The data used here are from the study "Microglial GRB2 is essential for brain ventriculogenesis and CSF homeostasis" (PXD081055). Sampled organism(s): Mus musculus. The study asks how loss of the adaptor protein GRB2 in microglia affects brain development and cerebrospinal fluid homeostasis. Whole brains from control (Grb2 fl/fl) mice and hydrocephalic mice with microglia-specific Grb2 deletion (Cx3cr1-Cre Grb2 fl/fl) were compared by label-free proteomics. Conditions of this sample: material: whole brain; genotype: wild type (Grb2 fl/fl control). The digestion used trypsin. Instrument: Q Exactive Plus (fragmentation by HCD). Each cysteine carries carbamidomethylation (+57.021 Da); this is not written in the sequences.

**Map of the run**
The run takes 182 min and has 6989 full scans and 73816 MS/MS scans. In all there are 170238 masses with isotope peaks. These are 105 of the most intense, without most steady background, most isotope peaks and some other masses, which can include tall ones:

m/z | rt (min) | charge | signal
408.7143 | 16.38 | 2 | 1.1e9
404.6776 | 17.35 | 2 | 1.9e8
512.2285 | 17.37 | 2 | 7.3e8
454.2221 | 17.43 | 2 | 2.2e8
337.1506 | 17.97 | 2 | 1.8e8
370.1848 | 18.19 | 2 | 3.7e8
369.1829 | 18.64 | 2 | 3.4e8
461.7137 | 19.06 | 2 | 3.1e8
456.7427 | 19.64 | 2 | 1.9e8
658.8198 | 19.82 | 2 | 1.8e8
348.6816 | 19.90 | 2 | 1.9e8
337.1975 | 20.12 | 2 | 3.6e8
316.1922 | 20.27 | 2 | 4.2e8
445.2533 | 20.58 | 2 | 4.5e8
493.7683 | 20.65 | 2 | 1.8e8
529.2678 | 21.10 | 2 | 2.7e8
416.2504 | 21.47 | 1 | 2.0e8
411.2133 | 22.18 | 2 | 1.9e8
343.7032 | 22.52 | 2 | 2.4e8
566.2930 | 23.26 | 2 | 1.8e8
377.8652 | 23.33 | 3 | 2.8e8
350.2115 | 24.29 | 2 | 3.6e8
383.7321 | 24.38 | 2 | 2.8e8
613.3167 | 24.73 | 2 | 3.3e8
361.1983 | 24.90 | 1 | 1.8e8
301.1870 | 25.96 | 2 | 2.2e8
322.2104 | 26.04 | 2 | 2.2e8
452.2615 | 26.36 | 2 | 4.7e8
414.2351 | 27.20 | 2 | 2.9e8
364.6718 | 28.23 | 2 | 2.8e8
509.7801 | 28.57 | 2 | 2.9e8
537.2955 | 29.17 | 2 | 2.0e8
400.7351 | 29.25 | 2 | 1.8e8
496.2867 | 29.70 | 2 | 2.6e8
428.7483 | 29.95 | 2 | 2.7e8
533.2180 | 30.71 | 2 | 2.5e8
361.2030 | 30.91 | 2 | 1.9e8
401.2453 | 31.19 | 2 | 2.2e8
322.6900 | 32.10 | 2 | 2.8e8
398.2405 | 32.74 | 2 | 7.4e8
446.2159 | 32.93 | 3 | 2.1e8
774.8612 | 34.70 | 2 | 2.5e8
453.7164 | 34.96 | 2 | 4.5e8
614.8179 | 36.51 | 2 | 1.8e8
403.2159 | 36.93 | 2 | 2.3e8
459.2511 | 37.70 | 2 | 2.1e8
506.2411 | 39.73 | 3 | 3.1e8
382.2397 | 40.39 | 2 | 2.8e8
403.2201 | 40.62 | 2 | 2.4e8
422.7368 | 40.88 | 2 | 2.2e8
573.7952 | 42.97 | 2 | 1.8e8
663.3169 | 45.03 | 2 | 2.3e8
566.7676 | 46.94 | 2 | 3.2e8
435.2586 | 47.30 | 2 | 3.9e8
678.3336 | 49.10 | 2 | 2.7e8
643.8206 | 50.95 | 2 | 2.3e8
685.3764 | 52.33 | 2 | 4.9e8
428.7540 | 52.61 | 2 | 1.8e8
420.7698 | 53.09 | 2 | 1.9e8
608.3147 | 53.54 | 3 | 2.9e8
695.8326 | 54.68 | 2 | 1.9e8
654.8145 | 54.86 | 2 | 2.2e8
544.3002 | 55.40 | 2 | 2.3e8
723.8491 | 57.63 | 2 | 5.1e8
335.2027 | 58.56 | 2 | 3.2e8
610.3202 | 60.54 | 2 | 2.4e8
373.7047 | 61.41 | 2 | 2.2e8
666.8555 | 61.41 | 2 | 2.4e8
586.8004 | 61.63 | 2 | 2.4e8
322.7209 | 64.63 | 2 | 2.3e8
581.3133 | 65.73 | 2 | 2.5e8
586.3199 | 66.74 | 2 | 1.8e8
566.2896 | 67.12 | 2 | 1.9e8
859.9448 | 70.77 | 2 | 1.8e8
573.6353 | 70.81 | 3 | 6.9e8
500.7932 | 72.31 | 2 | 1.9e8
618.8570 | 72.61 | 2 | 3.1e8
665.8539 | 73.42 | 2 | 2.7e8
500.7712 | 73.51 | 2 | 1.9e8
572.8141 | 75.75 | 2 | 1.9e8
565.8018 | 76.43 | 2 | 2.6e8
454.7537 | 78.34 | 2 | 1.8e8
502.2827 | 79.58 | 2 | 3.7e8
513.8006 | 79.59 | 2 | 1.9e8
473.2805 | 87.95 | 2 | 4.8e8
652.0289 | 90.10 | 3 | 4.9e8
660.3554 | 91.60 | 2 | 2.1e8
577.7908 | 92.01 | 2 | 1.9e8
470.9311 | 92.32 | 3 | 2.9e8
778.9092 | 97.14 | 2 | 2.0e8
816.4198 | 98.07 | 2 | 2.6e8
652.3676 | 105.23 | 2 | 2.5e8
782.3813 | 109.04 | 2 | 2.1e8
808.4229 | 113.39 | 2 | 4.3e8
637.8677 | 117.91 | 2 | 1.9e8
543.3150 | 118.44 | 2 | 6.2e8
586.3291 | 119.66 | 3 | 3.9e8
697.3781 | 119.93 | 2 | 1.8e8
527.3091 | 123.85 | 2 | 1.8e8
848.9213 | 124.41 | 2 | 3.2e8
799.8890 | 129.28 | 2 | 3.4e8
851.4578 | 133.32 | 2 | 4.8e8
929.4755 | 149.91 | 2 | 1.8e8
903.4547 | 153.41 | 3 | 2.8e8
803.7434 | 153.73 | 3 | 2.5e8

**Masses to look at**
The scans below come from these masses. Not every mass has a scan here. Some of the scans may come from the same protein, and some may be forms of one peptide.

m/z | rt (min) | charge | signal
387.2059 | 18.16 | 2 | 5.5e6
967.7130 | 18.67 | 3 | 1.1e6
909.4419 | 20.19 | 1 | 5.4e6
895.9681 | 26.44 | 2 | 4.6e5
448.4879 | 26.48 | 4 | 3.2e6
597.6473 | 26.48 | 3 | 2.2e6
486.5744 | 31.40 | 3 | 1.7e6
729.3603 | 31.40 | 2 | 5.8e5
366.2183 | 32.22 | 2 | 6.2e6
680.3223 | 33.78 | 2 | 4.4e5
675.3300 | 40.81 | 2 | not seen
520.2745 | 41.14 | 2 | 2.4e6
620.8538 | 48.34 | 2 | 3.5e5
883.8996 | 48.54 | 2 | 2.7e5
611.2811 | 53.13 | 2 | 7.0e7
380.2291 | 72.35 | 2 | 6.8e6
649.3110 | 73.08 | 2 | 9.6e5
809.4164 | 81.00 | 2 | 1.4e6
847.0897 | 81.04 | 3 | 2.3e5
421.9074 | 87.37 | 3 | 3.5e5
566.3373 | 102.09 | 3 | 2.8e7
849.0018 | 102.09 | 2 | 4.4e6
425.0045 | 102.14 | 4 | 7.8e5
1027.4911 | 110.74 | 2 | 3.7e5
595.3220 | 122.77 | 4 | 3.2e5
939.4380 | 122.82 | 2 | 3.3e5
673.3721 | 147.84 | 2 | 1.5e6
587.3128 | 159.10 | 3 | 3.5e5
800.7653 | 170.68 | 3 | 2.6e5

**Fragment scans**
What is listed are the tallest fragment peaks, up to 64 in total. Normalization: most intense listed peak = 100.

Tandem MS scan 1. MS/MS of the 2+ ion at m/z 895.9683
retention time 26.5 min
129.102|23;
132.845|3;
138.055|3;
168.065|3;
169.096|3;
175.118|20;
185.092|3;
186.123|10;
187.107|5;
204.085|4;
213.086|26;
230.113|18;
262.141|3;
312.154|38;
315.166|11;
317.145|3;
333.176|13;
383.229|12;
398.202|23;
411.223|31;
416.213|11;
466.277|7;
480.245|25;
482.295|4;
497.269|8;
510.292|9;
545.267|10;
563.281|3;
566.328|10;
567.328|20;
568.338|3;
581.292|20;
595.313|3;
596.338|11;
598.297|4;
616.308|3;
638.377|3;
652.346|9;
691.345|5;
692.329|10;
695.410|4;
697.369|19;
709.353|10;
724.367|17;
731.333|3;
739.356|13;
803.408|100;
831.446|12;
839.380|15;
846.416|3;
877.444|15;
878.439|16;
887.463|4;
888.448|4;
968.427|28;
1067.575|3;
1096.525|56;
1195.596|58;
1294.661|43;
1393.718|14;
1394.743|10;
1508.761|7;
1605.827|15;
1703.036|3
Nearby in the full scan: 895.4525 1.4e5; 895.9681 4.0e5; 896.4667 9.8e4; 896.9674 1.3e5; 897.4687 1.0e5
Fragment annotation:
  175.12 y1
  466.28 y3
  595.31 y4
  724.37 y5
  839.38 y6
  968.43 y7
  1096.53 y8
  1195.60 y9
  598.30 y9²⁺
  1294.66 y10
  1393.72 y11
  697.37 y11²⁺
  1508.76 y12
  1605.83 y13
  803.41 y13²⁺
  186.12 b2
  398.20 b4
  497.27 b5
  596.34 b6
  695.41 b7
  1067.58 b10
  169.10 b2-NH3
  480.25 b5-NH3
  887.46 prec-NH3²⁺
  185.09 internal-PD-CO
  213.09 internal-PD
  312.15 internal-PDV
  411.22 internal-PDVV
  510.29 internal-PDVVV
Best match: GKPDVVVKEDEEYKR
Confidence: very high, 99%
From: Acetyl-CoA acetyltransferase, mitochondrial (Acat1, Q8QZT1)

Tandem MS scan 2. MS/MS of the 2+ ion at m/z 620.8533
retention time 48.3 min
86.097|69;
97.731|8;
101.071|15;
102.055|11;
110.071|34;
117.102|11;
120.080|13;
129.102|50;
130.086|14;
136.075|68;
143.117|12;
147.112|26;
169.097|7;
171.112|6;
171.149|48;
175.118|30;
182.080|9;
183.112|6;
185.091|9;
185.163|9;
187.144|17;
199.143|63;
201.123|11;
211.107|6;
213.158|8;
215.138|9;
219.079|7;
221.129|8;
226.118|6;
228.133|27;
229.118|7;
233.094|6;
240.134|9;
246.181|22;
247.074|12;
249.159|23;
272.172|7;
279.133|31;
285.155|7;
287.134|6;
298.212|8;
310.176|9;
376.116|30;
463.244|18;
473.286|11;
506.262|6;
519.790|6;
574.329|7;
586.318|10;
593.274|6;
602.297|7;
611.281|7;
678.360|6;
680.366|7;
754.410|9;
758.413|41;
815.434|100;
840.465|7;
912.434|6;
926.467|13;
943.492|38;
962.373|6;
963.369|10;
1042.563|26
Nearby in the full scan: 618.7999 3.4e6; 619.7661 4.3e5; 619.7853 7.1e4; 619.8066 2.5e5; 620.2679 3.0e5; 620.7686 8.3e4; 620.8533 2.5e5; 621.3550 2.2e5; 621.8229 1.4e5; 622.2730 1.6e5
Fragment annotation:
  175.12 y1
  473.29 y4
  574.33 y5
  758.41 y7
  815.43 y8
  943.49 y9
  1042.56 y10
  199.14 b2
  298.21 b3
  926.47 y9-NH3
  463.24 y9-H2O²⁺
  171.15 a2
  185.09 internal-PS
  228.13 internal-VQ
  285.16 internal-VQG
  287.13 internal-TGQ
  86.10 immonium L/I
  101.07 immonium Q
Best match: VVVQGPSTGQLR
Confidence: very high, 99%
From: Aftiphilin (Aftph, Q80WT5)

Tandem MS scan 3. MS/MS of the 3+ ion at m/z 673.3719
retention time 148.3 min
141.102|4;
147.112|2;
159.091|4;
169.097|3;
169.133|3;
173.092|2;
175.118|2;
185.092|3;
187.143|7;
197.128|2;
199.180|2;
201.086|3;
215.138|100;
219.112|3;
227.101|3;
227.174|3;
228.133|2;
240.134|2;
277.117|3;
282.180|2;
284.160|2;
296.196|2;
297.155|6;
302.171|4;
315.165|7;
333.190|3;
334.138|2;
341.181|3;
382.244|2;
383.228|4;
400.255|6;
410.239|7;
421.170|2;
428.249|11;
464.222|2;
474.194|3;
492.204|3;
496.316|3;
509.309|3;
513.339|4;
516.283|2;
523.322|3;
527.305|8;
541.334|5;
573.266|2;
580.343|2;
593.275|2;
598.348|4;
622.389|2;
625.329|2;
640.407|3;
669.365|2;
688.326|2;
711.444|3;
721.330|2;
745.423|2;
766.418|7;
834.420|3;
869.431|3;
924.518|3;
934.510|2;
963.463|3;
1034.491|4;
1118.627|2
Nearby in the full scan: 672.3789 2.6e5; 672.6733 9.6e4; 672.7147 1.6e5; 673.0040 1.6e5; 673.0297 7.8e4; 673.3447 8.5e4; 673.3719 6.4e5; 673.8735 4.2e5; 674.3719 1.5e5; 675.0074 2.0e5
Fragment annotation:
  175.12 y1
  333.19 y3
  669.37 y7
  766.42 y8
  934.51 y10
  516.28 y11²⁺
  201.09 b2
  173.09 a2
  159.09 immonium W
Best match: AELPLAWFGPPAPAAPPSAR at M+2
Confidence: low, 40%
From: Transmembrane protein 132E (Tmem132e, Q6IEE6), if the peptide is right

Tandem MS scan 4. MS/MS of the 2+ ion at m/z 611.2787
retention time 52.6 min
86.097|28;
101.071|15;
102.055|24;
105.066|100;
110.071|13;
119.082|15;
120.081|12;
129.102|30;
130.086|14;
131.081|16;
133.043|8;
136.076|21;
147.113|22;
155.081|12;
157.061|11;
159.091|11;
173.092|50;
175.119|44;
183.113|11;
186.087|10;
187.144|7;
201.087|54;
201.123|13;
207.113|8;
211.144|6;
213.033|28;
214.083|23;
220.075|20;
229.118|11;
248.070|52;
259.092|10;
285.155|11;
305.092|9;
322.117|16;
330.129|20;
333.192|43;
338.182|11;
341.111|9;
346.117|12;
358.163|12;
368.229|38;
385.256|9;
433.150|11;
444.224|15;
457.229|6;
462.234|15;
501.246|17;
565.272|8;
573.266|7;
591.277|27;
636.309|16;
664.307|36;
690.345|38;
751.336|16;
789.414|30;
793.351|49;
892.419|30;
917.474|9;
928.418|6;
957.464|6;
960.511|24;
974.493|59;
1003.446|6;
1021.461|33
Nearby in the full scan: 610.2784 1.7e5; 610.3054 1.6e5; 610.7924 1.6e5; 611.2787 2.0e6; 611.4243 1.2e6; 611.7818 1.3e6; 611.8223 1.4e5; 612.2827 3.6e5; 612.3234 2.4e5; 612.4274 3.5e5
Fragment annotation:
  147.11 y1
  333.19 y2
  462.23 y3
  591.28 y4
  690.35 y5
  789.41 y6
  917.47 y7
  974.49 y8
  248.07 b2
  305.09 b3
  433.15 b4
  129.10 y1-H2O
  130.09 y1-NH3
  444.22 y3-H2O
  573.27 y4-H2O
  957.46 y8-NH3
  220.08 a2
  285.16 internal-GQV
  346.12 internal-CGQ
  358.16 internal-VEE
  457.23 internal-VVEE
  101.07 immonium Q
  102.06 immonium E
  133.04 immonium C(cam)
  159.09 immonium W
Best match: SCGQVVEEWK
Confidence: high, 90%
From: Sodium/potassium-transporting ATPase subunit beta-2 (Atp1b2, P14231)

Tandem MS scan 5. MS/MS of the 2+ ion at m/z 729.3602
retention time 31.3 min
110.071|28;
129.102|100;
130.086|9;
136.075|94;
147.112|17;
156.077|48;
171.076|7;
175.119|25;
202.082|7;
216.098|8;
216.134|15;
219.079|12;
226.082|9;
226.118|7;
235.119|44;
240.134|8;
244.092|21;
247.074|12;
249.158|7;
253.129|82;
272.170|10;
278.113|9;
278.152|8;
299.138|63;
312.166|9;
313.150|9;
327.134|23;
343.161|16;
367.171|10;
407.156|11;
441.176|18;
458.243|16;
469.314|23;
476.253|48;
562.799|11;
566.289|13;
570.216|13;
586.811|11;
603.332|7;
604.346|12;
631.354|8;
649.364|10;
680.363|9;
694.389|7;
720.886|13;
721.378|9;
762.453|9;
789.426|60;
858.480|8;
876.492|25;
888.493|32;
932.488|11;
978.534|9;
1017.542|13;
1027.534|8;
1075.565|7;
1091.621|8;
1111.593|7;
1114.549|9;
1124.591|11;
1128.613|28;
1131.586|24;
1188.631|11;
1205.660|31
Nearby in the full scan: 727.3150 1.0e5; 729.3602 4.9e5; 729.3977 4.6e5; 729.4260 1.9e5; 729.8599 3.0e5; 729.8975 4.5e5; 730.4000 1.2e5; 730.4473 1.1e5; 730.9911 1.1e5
Fragment annotation:
  147.11 y1
  278.15 y2
  476.25 y4
  604.35 y5
  789.43 y7
  888.49 y8
  1017.54 y9
  1131.59 y10
  566.29 y10²⁺
  327.13 b2
  441.18 b3
  570.22 b4
  129.10 y1-H2O
  130.09 y1-NH3
  458.24 y4-H2O
  1114.55 y10-NH3
  299.14 a2
  343.16 internal-NEV
  407.16 internal-YNE
  136.08 immonium Y
Best match: YYNEVGQKPTMK
Confidence: very high, 99%
From: Ferrochelatase, mitochondrial (Fech, P22315)

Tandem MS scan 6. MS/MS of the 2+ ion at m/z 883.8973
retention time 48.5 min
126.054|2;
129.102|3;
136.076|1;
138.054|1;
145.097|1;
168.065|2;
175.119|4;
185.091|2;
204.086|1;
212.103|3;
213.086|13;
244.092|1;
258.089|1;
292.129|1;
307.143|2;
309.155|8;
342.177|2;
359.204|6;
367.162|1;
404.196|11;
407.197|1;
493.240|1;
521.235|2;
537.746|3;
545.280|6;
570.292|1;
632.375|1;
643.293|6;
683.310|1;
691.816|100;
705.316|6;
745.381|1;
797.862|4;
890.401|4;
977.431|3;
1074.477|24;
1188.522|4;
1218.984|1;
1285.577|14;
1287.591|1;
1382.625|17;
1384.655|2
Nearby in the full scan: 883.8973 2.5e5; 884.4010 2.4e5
Fragment annotation:
  175.12 y1
  545.28 y4
  705.32 y5
  890.40 y7
  977.43 y8
  1074.48 y9
  537.75 y9²⁺
  1188.52 y10
  1285.58 y11
  643.29 y11²⁺
  1382.63 y12
  691.82 y12²⁺
  797.86 y14²⁺
  683.31 y12-NH3²⁺
  367.16 b4-H2O
  145.10 a2
  185.09 internal-PS
  212.10 internal-PN
  213.09 internal-PD
  258.09 internal-CP
  309.16 internal-PPN
  493.24 internal-PPNPS
  521.24 internal-PDPPN
Best match: ATPDPPNPSGQCPICR
Confidence: very high, 99%
From: Large ribosomal subunit protein mL66 (Mrps18a, Q99N85)

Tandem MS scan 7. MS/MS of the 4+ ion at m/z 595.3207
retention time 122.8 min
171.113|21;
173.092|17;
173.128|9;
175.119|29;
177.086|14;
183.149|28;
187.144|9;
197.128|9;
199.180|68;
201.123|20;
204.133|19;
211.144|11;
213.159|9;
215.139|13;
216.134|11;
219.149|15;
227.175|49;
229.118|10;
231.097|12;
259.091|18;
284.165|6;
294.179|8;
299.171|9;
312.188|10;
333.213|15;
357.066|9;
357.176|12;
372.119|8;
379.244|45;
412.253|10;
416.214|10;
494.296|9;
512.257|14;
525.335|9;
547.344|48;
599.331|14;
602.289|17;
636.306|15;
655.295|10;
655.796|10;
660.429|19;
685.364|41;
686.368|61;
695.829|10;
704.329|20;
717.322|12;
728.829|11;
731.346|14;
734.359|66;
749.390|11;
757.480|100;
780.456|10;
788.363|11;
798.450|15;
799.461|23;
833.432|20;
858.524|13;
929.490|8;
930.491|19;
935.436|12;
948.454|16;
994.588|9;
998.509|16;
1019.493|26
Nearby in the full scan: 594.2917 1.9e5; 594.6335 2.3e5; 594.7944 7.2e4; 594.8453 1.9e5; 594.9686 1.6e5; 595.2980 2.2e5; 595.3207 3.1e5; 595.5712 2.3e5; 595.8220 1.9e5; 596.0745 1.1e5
Fragment annotation:
  333.21 y3
  547.34 y5
  660.43 y6
  757.48 y7
  379.24 y7²⁺
  858.52 y8
  216.13 b2
  173.09 b3²⁺
  416.21 b4
  602.29 b5
  717.32 b6
  788.36 b7
  704.33 b13²⁺
  215.14 y4-NH3²⁺
Best match: SKEAWDAGKFASEITPITISVK
Confidence: very high, 99%
From: Acetyl-CoA acetyltransferase, mitochondrial (Acat1, Q8QZT1)
Likely also present: GIADVPEWFR [z=2] - b2 171.11, y1 175.12, b4 357.18, y5 734.36, y6 833.43, y7 948.45, y8 1019.49

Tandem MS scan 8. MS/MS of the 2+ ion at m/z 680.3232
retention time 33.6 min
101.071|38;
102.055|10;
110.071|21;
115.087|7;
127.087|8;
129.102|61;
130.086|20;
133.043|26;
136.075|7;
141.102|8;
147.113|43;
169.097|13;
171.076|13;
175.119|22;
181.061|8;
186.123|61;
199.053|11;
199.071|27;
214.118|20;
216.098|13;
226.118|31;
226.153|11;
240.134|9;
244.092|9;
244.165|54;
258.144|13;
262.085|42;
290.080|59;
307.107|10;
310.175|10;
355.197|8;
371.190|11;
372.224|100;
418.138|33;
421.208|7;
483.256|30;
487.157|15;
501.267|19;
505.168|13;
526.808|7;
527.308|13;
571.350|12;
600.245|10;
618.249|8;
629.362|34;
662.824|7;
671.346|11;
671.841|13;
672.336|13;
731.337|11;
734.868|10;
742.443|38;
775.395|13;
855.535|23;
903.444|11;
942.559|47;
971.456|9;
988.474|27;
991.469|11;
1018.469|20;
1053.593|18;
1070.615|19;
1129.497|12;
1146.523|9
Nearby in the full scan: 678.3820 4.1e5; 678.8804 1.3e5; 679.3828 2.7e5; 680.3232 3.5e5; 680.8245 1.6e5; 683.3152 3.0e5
Fragment annotation:
  147.11 y1
  244.17 y2
  903.44 y9
  1018.47 y10
  1146.52 y11
  214.12 b2
  129.10 y1-H2O
  130.09 y1-NH3
  226.15 y2-H2O
  1129.50 y11-NH3
  186.12 a2
  101.07 immonium Q
  102.06 immonium E
Best match: NVQDGASDSEIPK
Confidence: very high, 99%
From: Katanin p60 ATPase-containing subunit A-like 1 (Katnal1, Q8K0T4)
Likely also present: CEQSLLKEPQK [z=2] - b2 290.08, y3 372.22, b3 418.14, y4 501.27, b4 505.17, y5 629.36, b6 731.34, y6 742.44, y7 855.54, y8 942.56, b8 988.47, y9 1070.62

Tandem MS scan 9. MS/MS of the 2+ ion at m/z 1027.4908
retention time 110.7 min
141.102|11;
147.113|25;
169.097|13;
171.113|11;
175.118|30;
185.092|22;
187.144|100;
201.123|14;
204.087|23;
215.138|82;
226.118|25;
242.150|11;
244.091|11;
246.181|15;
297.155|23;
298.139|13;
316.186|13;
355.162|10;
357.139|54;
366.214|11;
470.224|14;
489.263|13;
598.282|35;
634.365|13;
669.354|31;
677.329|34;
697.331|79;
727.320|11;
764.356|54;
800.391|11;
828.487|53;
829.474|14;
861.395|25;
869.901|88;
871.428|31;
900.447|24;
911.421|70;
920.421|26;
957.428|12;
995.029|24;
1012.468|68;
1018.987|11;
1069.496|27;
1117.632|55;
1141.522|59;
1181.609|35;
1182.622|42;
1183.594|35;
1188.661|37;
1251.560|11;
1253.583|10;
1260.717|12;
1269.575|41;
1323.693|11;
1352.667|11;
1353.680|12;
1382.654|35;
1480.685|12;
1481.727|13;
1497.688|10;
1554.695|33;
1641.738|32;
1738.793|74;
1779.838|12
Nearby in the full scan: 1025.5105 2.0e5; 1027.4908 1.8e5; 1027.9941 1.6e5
Fragment annotation:
  147.11 y1
  246.18 y2
  489.26 y4
  677.33 y6
  764.36 y7
  911.42 y8
  1012.47 y9
  1141.52 y10
  1269.58 y11
  1382.65 y12
  1497.69 y13
  1554.70 y14
  1641.74 y15
  1738.79 y16
  869.90 y16²⁺
  920.42 y17²⁺
  215.14 b2
  316.19 b3
  1251.56 y11-H2O
  861.40 y16-NH3²⁺
  187.14 a2
  1018.99 prec-NH3²⁺
  185.09 internal-PS
  242.15 internal-LQ
  244.09 internal-DQ
  357.14 internal-PSGD
  470.22 internal-PSGDL
  598.28 internal-PSGDLQ
Best match: TLTPSGDLQETFSGMDQVK
Confidence: very high, 99%
From: Presequence protease, mitochondrial (Pitrm1, Q8K411)

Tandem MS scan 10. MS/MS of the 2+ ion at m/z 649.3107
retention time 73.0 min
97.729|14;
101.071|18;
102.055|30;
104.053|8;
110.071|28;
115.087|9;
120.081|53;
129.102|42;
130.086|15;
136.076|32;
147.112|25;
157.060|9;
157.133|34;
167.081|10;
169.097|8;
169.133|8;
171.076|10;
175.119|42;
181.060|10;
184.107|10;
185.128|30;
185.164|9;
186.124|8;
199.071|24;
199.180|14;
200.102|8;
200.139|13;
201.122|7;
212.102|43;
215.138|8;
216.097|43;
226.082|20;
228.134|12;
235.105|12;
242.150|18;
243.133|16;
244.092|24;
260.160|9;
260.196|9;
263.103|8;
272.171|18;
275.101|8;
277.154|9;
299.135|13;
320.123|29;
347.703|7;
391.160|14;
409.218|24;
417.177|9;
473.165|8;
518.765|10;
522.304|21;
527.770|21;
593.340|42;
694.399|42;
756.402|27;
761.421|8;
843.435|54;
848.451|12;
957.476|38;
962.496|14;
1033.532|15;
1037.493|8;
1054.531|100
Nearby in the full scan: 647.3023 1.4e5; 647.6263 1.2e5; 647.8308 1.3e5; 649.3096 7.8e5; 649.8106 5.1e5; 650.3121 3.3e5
Fragment annotation:
  175.12 y1
  409.22 y3
  522.30 y4
  593.34 y5
  756.40 y6
  843.44 y7
  957.48 y8
  1054.53 y9
  527.77 y9²⁺
  244.09 b2
  518.77 y9-H2O²⁺
  226.08 b2-H2O
  216.10 a2
  157.13 internal-AI-CO
  184.11 internal-PN-CO
  185.13 internal-AI
  201.12 internal-IS
  212.10 internal-PN
  235.11 internal-YA
  299.14 internal-PNS
  102.06 immonium E
  120.08 immonium F
  136.08 immonium Y
Best match: NEPNSYAISFR
Confidence: very high, 99%
From: 1-phosphatidylinositol 4,5-bisphosphate phosphodiesterase gamma-1 (Plcg1, Q62077)

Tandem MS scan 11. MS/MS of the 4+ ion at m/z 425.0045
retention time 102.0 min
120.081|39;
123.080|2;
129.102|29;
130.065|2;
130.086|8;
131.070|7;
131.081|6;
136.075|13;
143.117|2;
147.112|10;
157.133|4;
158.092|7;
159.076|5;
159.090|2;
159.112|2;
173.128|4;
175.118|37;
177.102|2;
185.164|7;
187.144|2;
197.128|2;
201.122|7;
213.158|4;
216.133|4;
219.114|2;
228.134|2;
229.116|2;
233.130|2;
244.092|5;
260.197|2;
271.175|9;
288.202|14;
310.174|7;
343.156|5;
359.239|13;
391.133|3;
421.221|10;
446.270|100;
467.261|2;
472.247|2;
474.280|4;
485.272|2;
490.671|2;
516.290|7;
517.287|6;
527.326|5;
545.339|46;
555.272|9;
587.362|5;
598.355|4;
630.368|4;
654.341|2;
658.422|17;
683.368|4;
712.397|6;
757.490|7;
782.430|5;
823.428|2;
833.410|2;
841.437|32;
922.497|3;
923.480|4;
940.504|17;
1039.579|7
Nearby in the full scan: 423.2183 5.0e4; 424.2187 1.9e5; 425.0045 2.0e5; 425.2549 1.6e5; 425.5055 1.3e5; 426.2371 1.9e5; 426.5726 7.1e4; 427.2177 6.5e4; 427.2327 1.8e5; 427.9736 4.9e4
Fragment annotation:
  175.12 y1
  288.20 y2
  359.24 y3
  446.27 y4
  545.34 y5
  658.42 y6
  757.49 y7
  159.08 b2
  485.27 b5
  598.36 b6
  712.40 b7
  841.44 b8
  421.22 b8²⁺
  940.50 b9
  1039.58 b10
  158.09 y1-NH3
  271.18 y2-NH3
  527.33 y5-H2O
  467.26 b5-H2O
  823.43 b8-H2O
  922.50 b9-H2O
  923.48 b9-NH3
  131.08 a2
  185.16 internal-VI-CO
  201.12 internal-EV-CO
  213.16 internal-VI
  216.13 internal-SK
  228.13 internal-LN
  229.12 internal-EV
  244.09 internal-NE
  555.27 internal-PTLNE
  654.34 internal-PTLNEV
Best match: ASKPTLNEVVIVSAIR
Confidence: very high, 99%
From: Acetyl-CoA acetyltransferase, mitochondrial (Acat1, Q8QZT1)

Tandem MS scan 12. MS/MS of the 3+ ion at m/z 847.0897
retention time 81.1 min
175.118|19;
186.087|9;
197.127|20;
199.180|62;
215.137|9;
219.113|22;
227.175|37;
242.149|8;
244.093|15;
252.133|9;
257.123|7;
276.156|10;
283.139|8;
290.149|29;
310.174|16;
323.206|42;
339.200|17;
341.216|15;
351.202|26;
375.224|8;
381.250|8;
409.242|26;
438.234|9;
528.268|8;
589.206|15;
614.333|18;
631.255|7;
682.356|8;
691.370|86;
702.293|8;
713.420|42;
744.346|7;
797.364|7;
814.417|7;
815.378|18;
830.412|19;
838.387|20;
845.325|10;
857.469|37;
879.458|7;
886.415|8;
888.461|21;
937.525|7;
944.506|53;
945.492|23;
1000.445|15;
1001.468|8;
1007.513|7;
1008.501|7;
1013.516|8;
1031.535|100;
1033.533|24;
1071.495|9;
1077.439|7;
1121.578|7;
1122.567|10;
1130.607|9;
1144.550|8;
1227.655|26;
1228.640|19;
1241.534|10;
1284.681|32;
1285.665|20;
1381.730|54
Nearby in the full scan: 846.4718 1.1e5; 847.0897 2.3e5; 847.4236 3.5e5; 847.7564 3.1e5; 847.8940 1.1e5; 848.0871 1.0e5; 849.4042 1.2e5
Fragment annotation:
  276.16 y2
  375.22 y3
  713.42 y6
  857.47 y8
  944.51 y9
  1031.54 y10
  1130.61 y11
  1227.66 y12
  614.33 y12²⁺
  1284.68 y13
  1381.73 y14
  691.37 y14²⁺
  227.18 b2
  528.27 b5
  744.35 b7
  815.38 b8
  886.42 b9
  1071.50 b11
  797.36 b8-H2O
  199.18 a2
  186.09 internal-AN
  197.13 internal-PV
  242.15 internal-LQ
  252.13 internal-PGP
  257.12 internal-AAN
  339.20 internal-PLQ
  341.22 internal-LQV
  351.20 internal-PGPV
  438.23 internal-PGPVS
Best match: IIADDSEAANASPGPVSSGSPLQVEK
Confidence: very high, 99%
From: A-kinase anchor protein SPHKAP (Sphkap, Q6NSW3)

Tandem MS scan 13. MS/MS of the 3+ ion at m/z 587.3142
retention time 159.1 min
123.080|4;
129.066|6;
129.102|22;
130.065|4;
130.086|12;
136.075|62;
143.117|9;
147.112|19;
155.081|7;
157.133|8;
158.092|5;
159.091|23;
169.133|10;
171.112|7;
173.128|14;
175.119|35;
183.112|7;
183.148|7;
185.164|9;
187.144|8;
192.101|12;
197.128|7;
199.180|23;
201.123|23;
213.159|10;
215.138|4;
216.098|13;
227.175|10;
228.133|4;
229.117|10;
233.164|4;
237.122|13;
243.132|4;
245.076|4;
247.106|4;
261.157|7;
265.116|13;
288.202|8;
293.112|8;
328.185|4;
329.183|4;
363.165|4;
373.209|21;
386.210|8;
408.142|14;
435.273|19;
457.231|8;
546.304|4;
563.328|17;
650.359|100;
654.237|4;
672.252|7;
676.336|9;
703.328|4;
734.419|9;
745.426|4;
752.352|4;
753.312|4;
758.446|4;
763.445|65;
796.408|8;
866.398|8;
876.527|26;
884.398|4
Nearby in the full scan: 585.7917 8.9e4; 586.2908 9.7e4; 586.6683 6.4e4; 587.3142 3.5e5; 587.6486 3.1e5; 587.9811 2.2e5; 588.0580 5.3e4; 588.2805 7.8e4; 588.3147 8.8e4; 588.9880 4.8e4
Fragment annotation:
  175.12 y1
  288.20 y2
  435.27 y3
  563.33 y4
  650.36 y5
  763.45 y6
  876.53 y7
  265.12 b2
  672.25 b5
  884.40 b7
  158.09 y1-NH3
  546.30 y4-NH3
  745.43 y6-H2O
  247.11 b2-H2O
  654.24 b5-H2O
  753.31 b6-H2O
  866.40 b7-H2O
  237.12 a2
  173.13 internal-LS-CO
  183.11 internal-LS-H2O
  185.16 internal-VL-CO
  199.18 internal-LL-CO
  201.12 internal-LS
  213.16 internal-VL
  216.10 internal-SQ
  227.18 internal-LL
  233.16 internal-FI-CO
  245.08 internal-ED
  261.16 internal-FI
  293.11 internal-YE
  328.19 internal-DVL
  329.18 internal-LSQ
  363.17 internal-SQF
  408.14 internal-YED
  457.23 internal-EDVL
  136.08 immonium Y
Best match: YTYEDVLLLSQFIR
Confidence: very high, 99%
From: Large ribosomal subunit protein mL66 (Mrps18a, Q99N85)

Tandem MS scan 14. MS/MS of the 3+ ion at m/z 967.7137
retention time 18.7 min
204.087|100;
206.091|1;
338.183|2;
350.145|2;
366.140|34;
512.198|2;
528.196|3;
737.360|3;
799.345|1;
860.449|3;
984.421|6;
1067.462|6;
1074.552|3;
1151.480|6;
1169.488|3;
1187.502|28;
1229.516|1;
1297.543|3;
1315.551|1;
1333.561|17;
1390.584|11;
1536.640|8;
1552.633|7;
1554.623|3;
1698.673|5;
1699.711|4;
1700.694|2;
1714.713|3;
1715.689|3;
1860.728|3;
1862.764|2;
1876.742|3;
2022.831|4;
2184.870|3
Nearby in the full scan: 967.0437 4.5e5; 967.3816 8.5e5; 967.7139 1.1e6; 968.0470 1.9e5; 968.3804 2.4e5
Fragment annotation: none
Best match: none found

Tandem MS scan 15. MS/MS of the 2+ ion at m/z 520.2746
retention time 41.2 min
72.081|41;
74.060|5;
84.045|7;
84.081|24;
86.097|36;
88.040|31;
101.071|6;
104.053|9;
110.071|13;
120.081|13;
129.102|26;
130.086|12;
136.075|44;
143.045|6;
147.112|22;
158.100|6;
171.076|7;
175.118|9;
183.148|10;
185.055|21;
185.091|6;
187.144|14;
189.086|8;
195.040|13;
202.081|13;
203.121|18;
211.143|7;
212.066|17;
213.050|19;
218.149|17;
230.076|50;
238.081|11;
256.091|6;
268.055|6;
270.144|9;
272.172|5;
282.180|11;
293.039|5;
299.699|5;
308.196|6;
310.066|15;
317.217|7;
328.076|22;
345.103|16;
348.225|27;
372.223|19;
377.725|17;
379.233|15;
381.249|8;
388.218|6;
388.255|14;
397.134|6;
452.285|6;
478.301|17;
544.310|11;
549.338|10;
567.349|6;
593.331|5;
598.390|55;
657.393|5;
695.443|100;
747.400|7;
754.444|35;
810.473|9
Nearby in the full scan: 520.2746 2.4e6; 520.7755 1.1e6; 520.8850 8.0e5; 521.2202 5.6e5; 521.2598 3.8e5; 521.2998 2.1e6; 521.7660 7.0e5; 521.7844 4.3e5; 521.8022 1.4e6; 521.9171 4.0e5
Fragment annotation:
  147.11 y1
  218.15 y2
  317.22 y3
  388.26 y4
  598.39 y6
  299.70 y6²⁺
  695.44 y7
  348.23 y7²⁺
  810.47 y8
  230.08 b2
  345.10 b3
  129.10 y1-H2O
  130.09 y1-NH3
  212.07 b2-H2O
  213.05 b2-NH3
  328.08 b3-NH3
  88.04 a1
  202.08 a2
  183.15 internal-PI-CO
  211.14 internal-PI
  282.18 internal-PIA
  308.20 internal-PPI
  379.23 internal-PPIA
  381.25 internal-PIAV
  452.29 internal-PIAVA
  478.30 internal-PPIAV
  549.34 internal-PPIAVA
  72.08 immonium V
  84.08 immonium K-NH3
  86.10 immonium L/I
Best match: DNDPPIAVAK
Confidence: very high, 99%
From: Protein disulfide-isomerase A4 (Pdia4, P08003)

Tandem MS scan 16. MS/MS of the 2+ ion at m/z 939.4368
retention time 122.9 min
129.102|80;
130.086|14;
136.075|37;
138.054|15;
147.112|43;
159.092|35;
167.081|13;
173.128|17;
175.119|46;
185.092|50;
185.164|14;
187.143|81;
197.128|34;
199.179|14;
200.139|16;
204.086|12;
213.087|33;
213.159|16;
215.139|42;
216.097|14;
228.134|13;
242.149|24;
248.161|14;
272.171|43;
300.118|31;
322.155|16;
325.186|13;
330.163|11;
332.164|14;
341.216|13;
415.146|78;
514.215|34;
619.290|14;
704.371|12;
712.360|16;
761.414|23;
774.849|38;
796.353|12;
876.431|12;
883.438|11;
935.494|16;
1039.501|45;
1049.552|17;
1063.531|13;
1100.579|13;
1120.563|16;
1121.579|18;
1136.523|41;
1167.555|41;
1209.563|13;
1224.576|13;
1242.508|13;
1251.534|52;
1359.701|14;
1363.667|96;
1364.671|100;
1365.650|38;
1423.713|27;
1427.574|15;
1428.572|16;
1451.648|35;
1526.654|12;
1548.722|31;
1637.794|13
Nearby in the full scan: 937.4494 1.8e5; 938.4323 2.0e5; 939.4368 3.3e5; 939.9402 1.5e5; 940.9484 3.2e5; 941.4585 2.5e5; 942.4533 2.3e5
Fragment annotation:
  147.11 y1
  619.29 y5
  1136.52 y10
  1251.53 y11
  1451.65 y13
  1548.72 y14
  774.85 y14²⁺
  215.14 b2
  330.16 b3
  129.10 y1-H2O
  130.09 y1-NH3
  197.13 b2-H2O
  187.14 a2
  300.12 internal-DPS
Best match: TLDPSIDGMESLEDLDK
Confidence: high, 90%
From: Aftiphilin (Aftph, Q80WT5)

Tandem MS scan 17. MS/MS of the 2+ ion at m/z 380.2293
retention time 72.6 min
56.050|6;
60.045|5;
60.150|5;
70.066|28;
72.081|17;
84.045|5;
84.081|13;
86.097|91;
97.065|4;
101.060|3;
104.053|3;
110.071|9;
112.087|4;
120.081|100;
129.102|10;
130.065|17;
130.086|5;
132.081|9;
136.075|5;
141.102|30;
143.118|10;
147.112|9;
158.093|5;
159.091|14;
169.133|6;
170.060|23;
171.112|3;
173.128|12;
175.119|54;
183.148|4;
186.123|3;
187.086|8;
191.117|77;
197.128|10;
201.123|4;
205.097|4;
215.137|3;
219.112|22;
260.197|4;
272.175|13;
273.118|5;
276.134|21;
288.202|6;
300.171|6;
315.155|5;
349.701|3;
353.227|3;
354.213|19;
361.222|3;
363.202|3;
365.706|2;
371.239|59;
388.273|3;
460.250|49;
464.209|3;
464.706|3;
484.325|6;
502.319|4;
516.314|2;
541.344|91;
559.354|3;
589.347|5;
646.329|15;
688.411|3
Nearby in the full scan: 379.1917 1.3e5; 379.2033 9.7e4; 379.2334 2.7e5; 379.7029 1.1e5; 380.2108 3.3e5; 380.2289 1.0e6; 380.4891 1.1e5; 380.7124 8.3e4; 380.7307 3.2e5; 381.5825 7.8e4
Fragment annotation:
  175.12 y1
  371.24 y3
  484.33 y4
  541.34 y5
  688.41 y6
  219.11 b2
  276.13 b3
  158.09 y1-NH3
  353.23 y3-H2O
  354.21 y3-NH3
  191.12 a2
  143.12 internal-GI-CO
  169.13 internal-PV-CO
  171.11 internal-GI
  197.13 internal-PV
  205.10 internal-FG
  70.07 immonium P
  72.08 immonium V
  86.10 immonium L/I
  112.09 immonium R-NH3
  120.08 immonium F
Best match: AFGIPVR
Confidence: very high, 98%
From: Cyclin-dependent kinase 5 (Cdk5, P49615)

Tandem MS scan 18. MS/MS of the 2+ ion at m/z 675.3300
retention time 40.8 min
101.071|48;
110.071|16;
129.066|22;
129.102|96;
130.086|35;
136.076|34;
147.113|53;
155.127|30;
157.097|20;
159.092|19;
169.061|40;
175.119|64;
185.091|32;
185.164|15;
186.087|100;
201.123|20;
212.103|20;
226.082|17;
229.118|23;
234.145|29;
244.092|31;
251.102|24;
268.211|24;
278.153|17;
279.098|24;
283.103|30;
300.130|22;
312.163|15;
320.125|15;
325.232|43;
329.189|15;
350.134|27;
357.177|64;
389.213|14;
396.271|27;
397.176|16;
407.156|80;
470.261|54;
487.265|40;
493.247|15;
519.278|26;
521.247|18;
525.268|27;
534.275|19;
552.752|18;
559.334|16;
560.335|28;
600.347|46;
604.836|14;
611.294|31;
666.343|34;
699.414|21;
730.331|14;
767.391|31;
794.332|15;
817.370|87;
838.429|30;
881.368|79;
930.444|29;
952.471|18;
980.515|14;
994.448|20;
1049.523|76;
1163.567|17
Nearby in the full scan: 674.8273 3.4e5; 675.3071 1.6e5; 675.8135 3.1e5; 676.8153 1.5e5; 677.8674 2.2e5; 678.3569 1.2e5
Fragment annotation:
  147.11 y1
  234.15 y2
  519.28 y5
  666.34 y6
  767.39 y7
  838.43 y8
  952.47 y9
  1049.52 y10
  525.27 y10²⁺
  1163.57 y11
  186.09 b2
  300.13 b3
  129.10 y1-H2O
  130.09 y1-NH3
  169.06 b2-NH3
  283.10 b3-NH3
  101.07 immonium Q
Best match: GQNPNATFGEVSK at M+1
Confidence: high, 90%

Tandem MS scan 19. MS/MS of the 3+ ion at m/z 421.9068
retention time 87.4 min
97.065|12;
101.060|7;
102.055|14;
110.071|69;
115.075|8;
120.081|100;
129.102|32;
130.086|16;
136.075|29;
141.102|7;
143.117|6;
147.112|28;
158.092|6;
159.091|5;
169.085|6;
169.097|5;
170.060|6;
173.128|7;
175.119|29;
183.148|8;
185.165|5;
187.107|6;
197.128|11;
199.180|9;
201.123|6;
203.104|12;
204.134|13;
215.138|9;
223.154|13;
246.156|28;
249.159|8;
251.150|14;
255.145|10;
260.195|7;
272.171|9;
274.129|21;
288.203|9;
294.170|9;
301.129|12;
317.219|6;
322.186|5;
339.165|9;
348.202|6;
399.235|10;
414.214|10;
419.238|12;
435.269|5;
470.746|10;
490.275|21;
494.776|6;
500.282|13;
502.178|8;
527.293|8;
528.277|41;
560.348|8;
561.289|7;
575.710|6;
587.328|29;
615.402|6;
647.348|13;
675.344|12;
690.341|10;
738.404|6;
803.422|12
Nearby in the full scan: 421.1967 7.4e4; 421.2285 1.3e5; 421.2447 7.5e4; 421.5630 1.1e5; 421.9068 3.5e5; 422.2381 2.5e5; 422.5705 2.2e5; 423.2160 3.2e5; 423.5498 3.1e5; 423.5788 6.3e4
Fragment annotation:
  175.12 y1
  246.16 y2
  690.34 y6
  803.42 y7
  470.75 y8²⁺
  158.09 y1-NH3
  183.15 a2
  348.20 internal-PLH
  102.06 immonium E
  110.07 immonium H
Best match: LPLHIELSDAR
Confidence: very high, 99%
From: Transmembrane protein 132E (Tmem132e, Q6IEE6)

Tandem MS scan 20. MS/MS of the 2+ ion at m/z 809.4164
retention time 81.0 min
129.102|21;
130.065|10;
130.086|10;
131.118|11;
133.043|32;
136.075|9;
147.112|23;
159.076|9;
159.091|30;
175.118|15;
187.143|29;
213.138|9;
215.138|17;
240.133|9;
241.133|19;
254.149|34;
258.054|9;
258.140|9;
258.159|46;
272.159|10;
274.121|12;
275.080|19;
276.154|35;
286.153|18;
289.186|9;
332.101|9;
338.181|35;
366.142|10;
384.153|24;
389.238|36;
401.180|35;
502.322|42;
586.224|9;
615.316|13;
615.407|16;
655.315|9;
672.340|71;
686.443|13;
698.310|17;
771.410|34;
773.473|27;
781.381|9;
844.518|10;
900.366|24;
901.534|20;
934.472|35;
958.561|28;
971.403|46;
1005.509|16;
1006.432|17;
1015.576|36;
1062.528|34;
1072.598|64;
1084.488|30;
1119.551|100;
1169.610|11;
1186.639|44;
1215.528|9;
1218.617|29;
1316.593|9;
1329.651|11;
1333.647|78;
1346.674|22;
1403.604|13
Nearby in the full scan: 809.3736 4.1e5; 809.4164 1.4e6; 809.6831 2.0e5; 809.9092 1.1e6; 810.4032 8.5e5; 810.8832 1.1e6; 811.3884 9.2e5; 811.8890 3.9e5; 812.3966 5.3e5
Fragment annotation:
  147.11 y1
  276.15 y2
  389.24 y3
  502.32 y4
  615.41 y5
  686.44 y6
  773.47 y7
  844.52 y8
  901.53 y9
  958.56 y10
  1015.58 y11
  1072.60 y12
  1186.64 y13
  1346.67 y14
  159.08 b2
  272.16 b3
  129.10 y1-H2O
  130.09 y1-NH3
  1169.61 y13-NH3
  1329.65 y14-NH3
  254.15 b3-H2O
  586.22 b6-NH3
  332.10 internal-CNG
  133.04 immonium C(cam)
Best match: ASICNGGGGASALLIEK
Confidence: very high, 99%
From: Acetyl-CoA acetyltransferase, mitochondrial (Acat1, Q8QZT1)

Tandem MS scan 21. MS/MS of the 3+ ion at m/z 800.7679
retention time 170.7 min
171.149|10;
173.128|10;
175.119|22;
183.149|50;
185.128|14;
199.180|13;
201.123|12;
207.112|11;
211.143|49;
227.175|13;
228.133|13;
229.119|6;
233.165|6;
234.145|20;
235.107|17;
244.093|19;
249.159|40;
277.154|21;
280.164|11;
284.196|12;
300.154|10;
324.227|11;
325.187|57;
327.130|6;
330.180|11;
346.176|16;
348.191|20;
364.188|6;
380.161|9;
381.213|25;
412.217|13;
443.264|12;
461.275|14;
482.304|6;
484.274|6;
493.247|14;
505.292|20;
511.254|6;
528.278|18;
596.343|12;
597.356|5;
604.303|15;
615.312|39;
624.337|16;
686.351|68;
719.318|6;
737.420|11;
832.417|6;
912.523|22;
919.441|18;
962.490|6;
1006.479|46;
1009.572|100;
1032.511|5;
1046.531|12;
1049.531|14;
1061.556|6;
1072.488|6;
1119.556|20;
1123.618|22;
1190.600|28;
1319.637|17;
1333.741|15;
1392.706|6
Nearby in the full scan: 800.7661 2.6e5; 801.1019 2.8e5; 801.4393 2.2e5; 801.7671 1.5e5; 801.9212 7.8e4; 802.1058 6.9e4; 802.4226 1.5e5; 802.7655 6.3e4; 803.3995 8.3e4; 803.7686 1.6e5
Fragment annotation:
  234.15 y2
  381.21 y3
  528.28 y4
  615.31 y5
  686.35 y6
  912.52 y8
  1009.57 y9
  505.29 y9²⁺
  1123.62 y10
  1333.74 y12
  277.15 b2
  364.19 b3
  511.25 b4
  624.34 b5
  737.42 b6
  346.18 b3-H2O
  493.25 b4-H2O
  962.49 b8-H2O
  1049.53 b9-H2O
  249.16 a2
  596.34 a5
  183.15 internal-PL-CO
  185.13 internal-LA
  199.18 internal-LL-CO
  207.11 internal-SF-CO
  211.14 internal-PL
  227.18 internal-LL
  228.13 internal-LN
  235.11 internal-SF
  244.09 internal-NE
  324.23 internal-PLL
  325.19 internal-PLN
  330.18 internal-SFL-H2O
  348.19 internal-SFL
  412.22 internal-SPLN
  461.28 internal-SFLL
Best match: LYSFLLNESPLNPLLASFFSK
Confidence: very high, 99%
From: Serine/threonine-protein phosphatase 6 regulatory subunit 3 (Ppp6r3, Q922D4)

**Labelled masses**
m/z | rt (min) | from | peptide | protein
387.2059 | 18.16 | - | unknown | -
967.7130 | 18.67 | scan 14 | unknown | -
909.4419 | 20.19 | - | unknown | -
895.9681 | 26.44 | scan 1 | GKPDVVVKEDEEYKR | Acat1
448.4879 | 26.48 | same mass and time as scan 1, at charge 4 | GKPDVVVKEDEEYKR | Acat1
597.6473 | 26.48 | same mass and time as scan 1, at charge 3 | GKPDVVVKEDEEYKR | Acat1
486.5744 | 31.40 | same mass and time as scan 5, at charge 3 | YYNEVGQKPTMK | Fech
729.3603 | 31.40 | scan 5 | YYNEVGQKPTMK | Fech
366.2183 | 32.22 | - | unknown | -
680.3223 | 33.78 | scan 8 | NVQDGASDSEIPK | Katnal1
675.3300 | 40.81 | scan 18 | GQNPNATFGEVSK at M+1 | -
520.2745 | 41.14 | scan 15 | DNDPPIAVAK | Pdia4
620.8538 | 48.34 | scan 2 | VVVQGPSTGQLR | Aftph
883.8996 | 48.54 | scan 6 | ATPDPPNPSGQCPICR | Mrps18a
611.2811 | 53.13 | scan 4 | SCGQVVEEWK | Atp1b2
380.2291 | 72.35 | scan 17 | AFGIPVR | Cdk5
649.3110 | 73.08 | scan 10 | NEPNSYAISFR | Plcg1
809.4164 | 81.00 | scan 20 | ASICNGGGGASALLIEK | Acat1
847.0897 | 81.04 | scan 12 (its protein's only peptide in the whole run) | IIADDSEAANASPGPVSSGSPLQVEK | Sphkap (rests on one peptide)
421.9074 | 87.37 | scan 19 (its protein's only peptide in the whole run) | LPLHIELSDAR | Tmem132e (rests on one peptide)
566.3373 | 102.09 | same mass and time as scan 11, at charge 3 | ASKPTLNEVVIVSAIR | Acat1
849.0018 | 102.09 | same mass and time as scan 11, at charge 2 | ASKPTLNEVVIVSAIR | Acat1
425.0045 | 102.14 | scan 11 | ASKPTLNEVVIVSAIR | Acat1
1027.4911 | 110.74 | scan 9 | TLTPSGDLQETFSGMDQVK | Pitrm1
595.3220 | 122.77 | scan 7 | SKEAWDAGKFASEITPITISVK | Acat1
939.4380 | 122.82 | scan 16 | TLDPSIDGMESLEDLDK | Aftph
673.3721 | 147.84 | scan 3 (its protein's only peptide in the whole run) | AELPLAWFGPPAPAAPPSAR at M+2 (only a guess) | Tmem132e, if the peptide is right (rests on one peptide)
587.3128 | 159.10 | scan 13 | YTYEDVLLLSQFIR | Mrps18a
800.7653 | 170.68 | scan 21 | LYSFLLNESPLNPLLASFFSK | Ppp6r3

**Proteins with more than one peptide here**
- Scans 1, 7, 11 and 20: 4 peptides of Acetyl-CoA acetyltransferase, mitochondrial (Acat1, Q8QZT1). These scans cover residues 31-46, 219-255 and 407-423 of its 424 residues.
- Scans 2 and 16: 2 peptides of Aftiphilin (Aftph, Q80WT5). These scans cover residues 120-148 of its 931 residues.
- Scans 6 and 13: 2 peptides of Large ribosomal subunit protein mL66 (Mrps18a, Q99N85). These scans cover residues 59-74 and 81-94 of its 196 residues.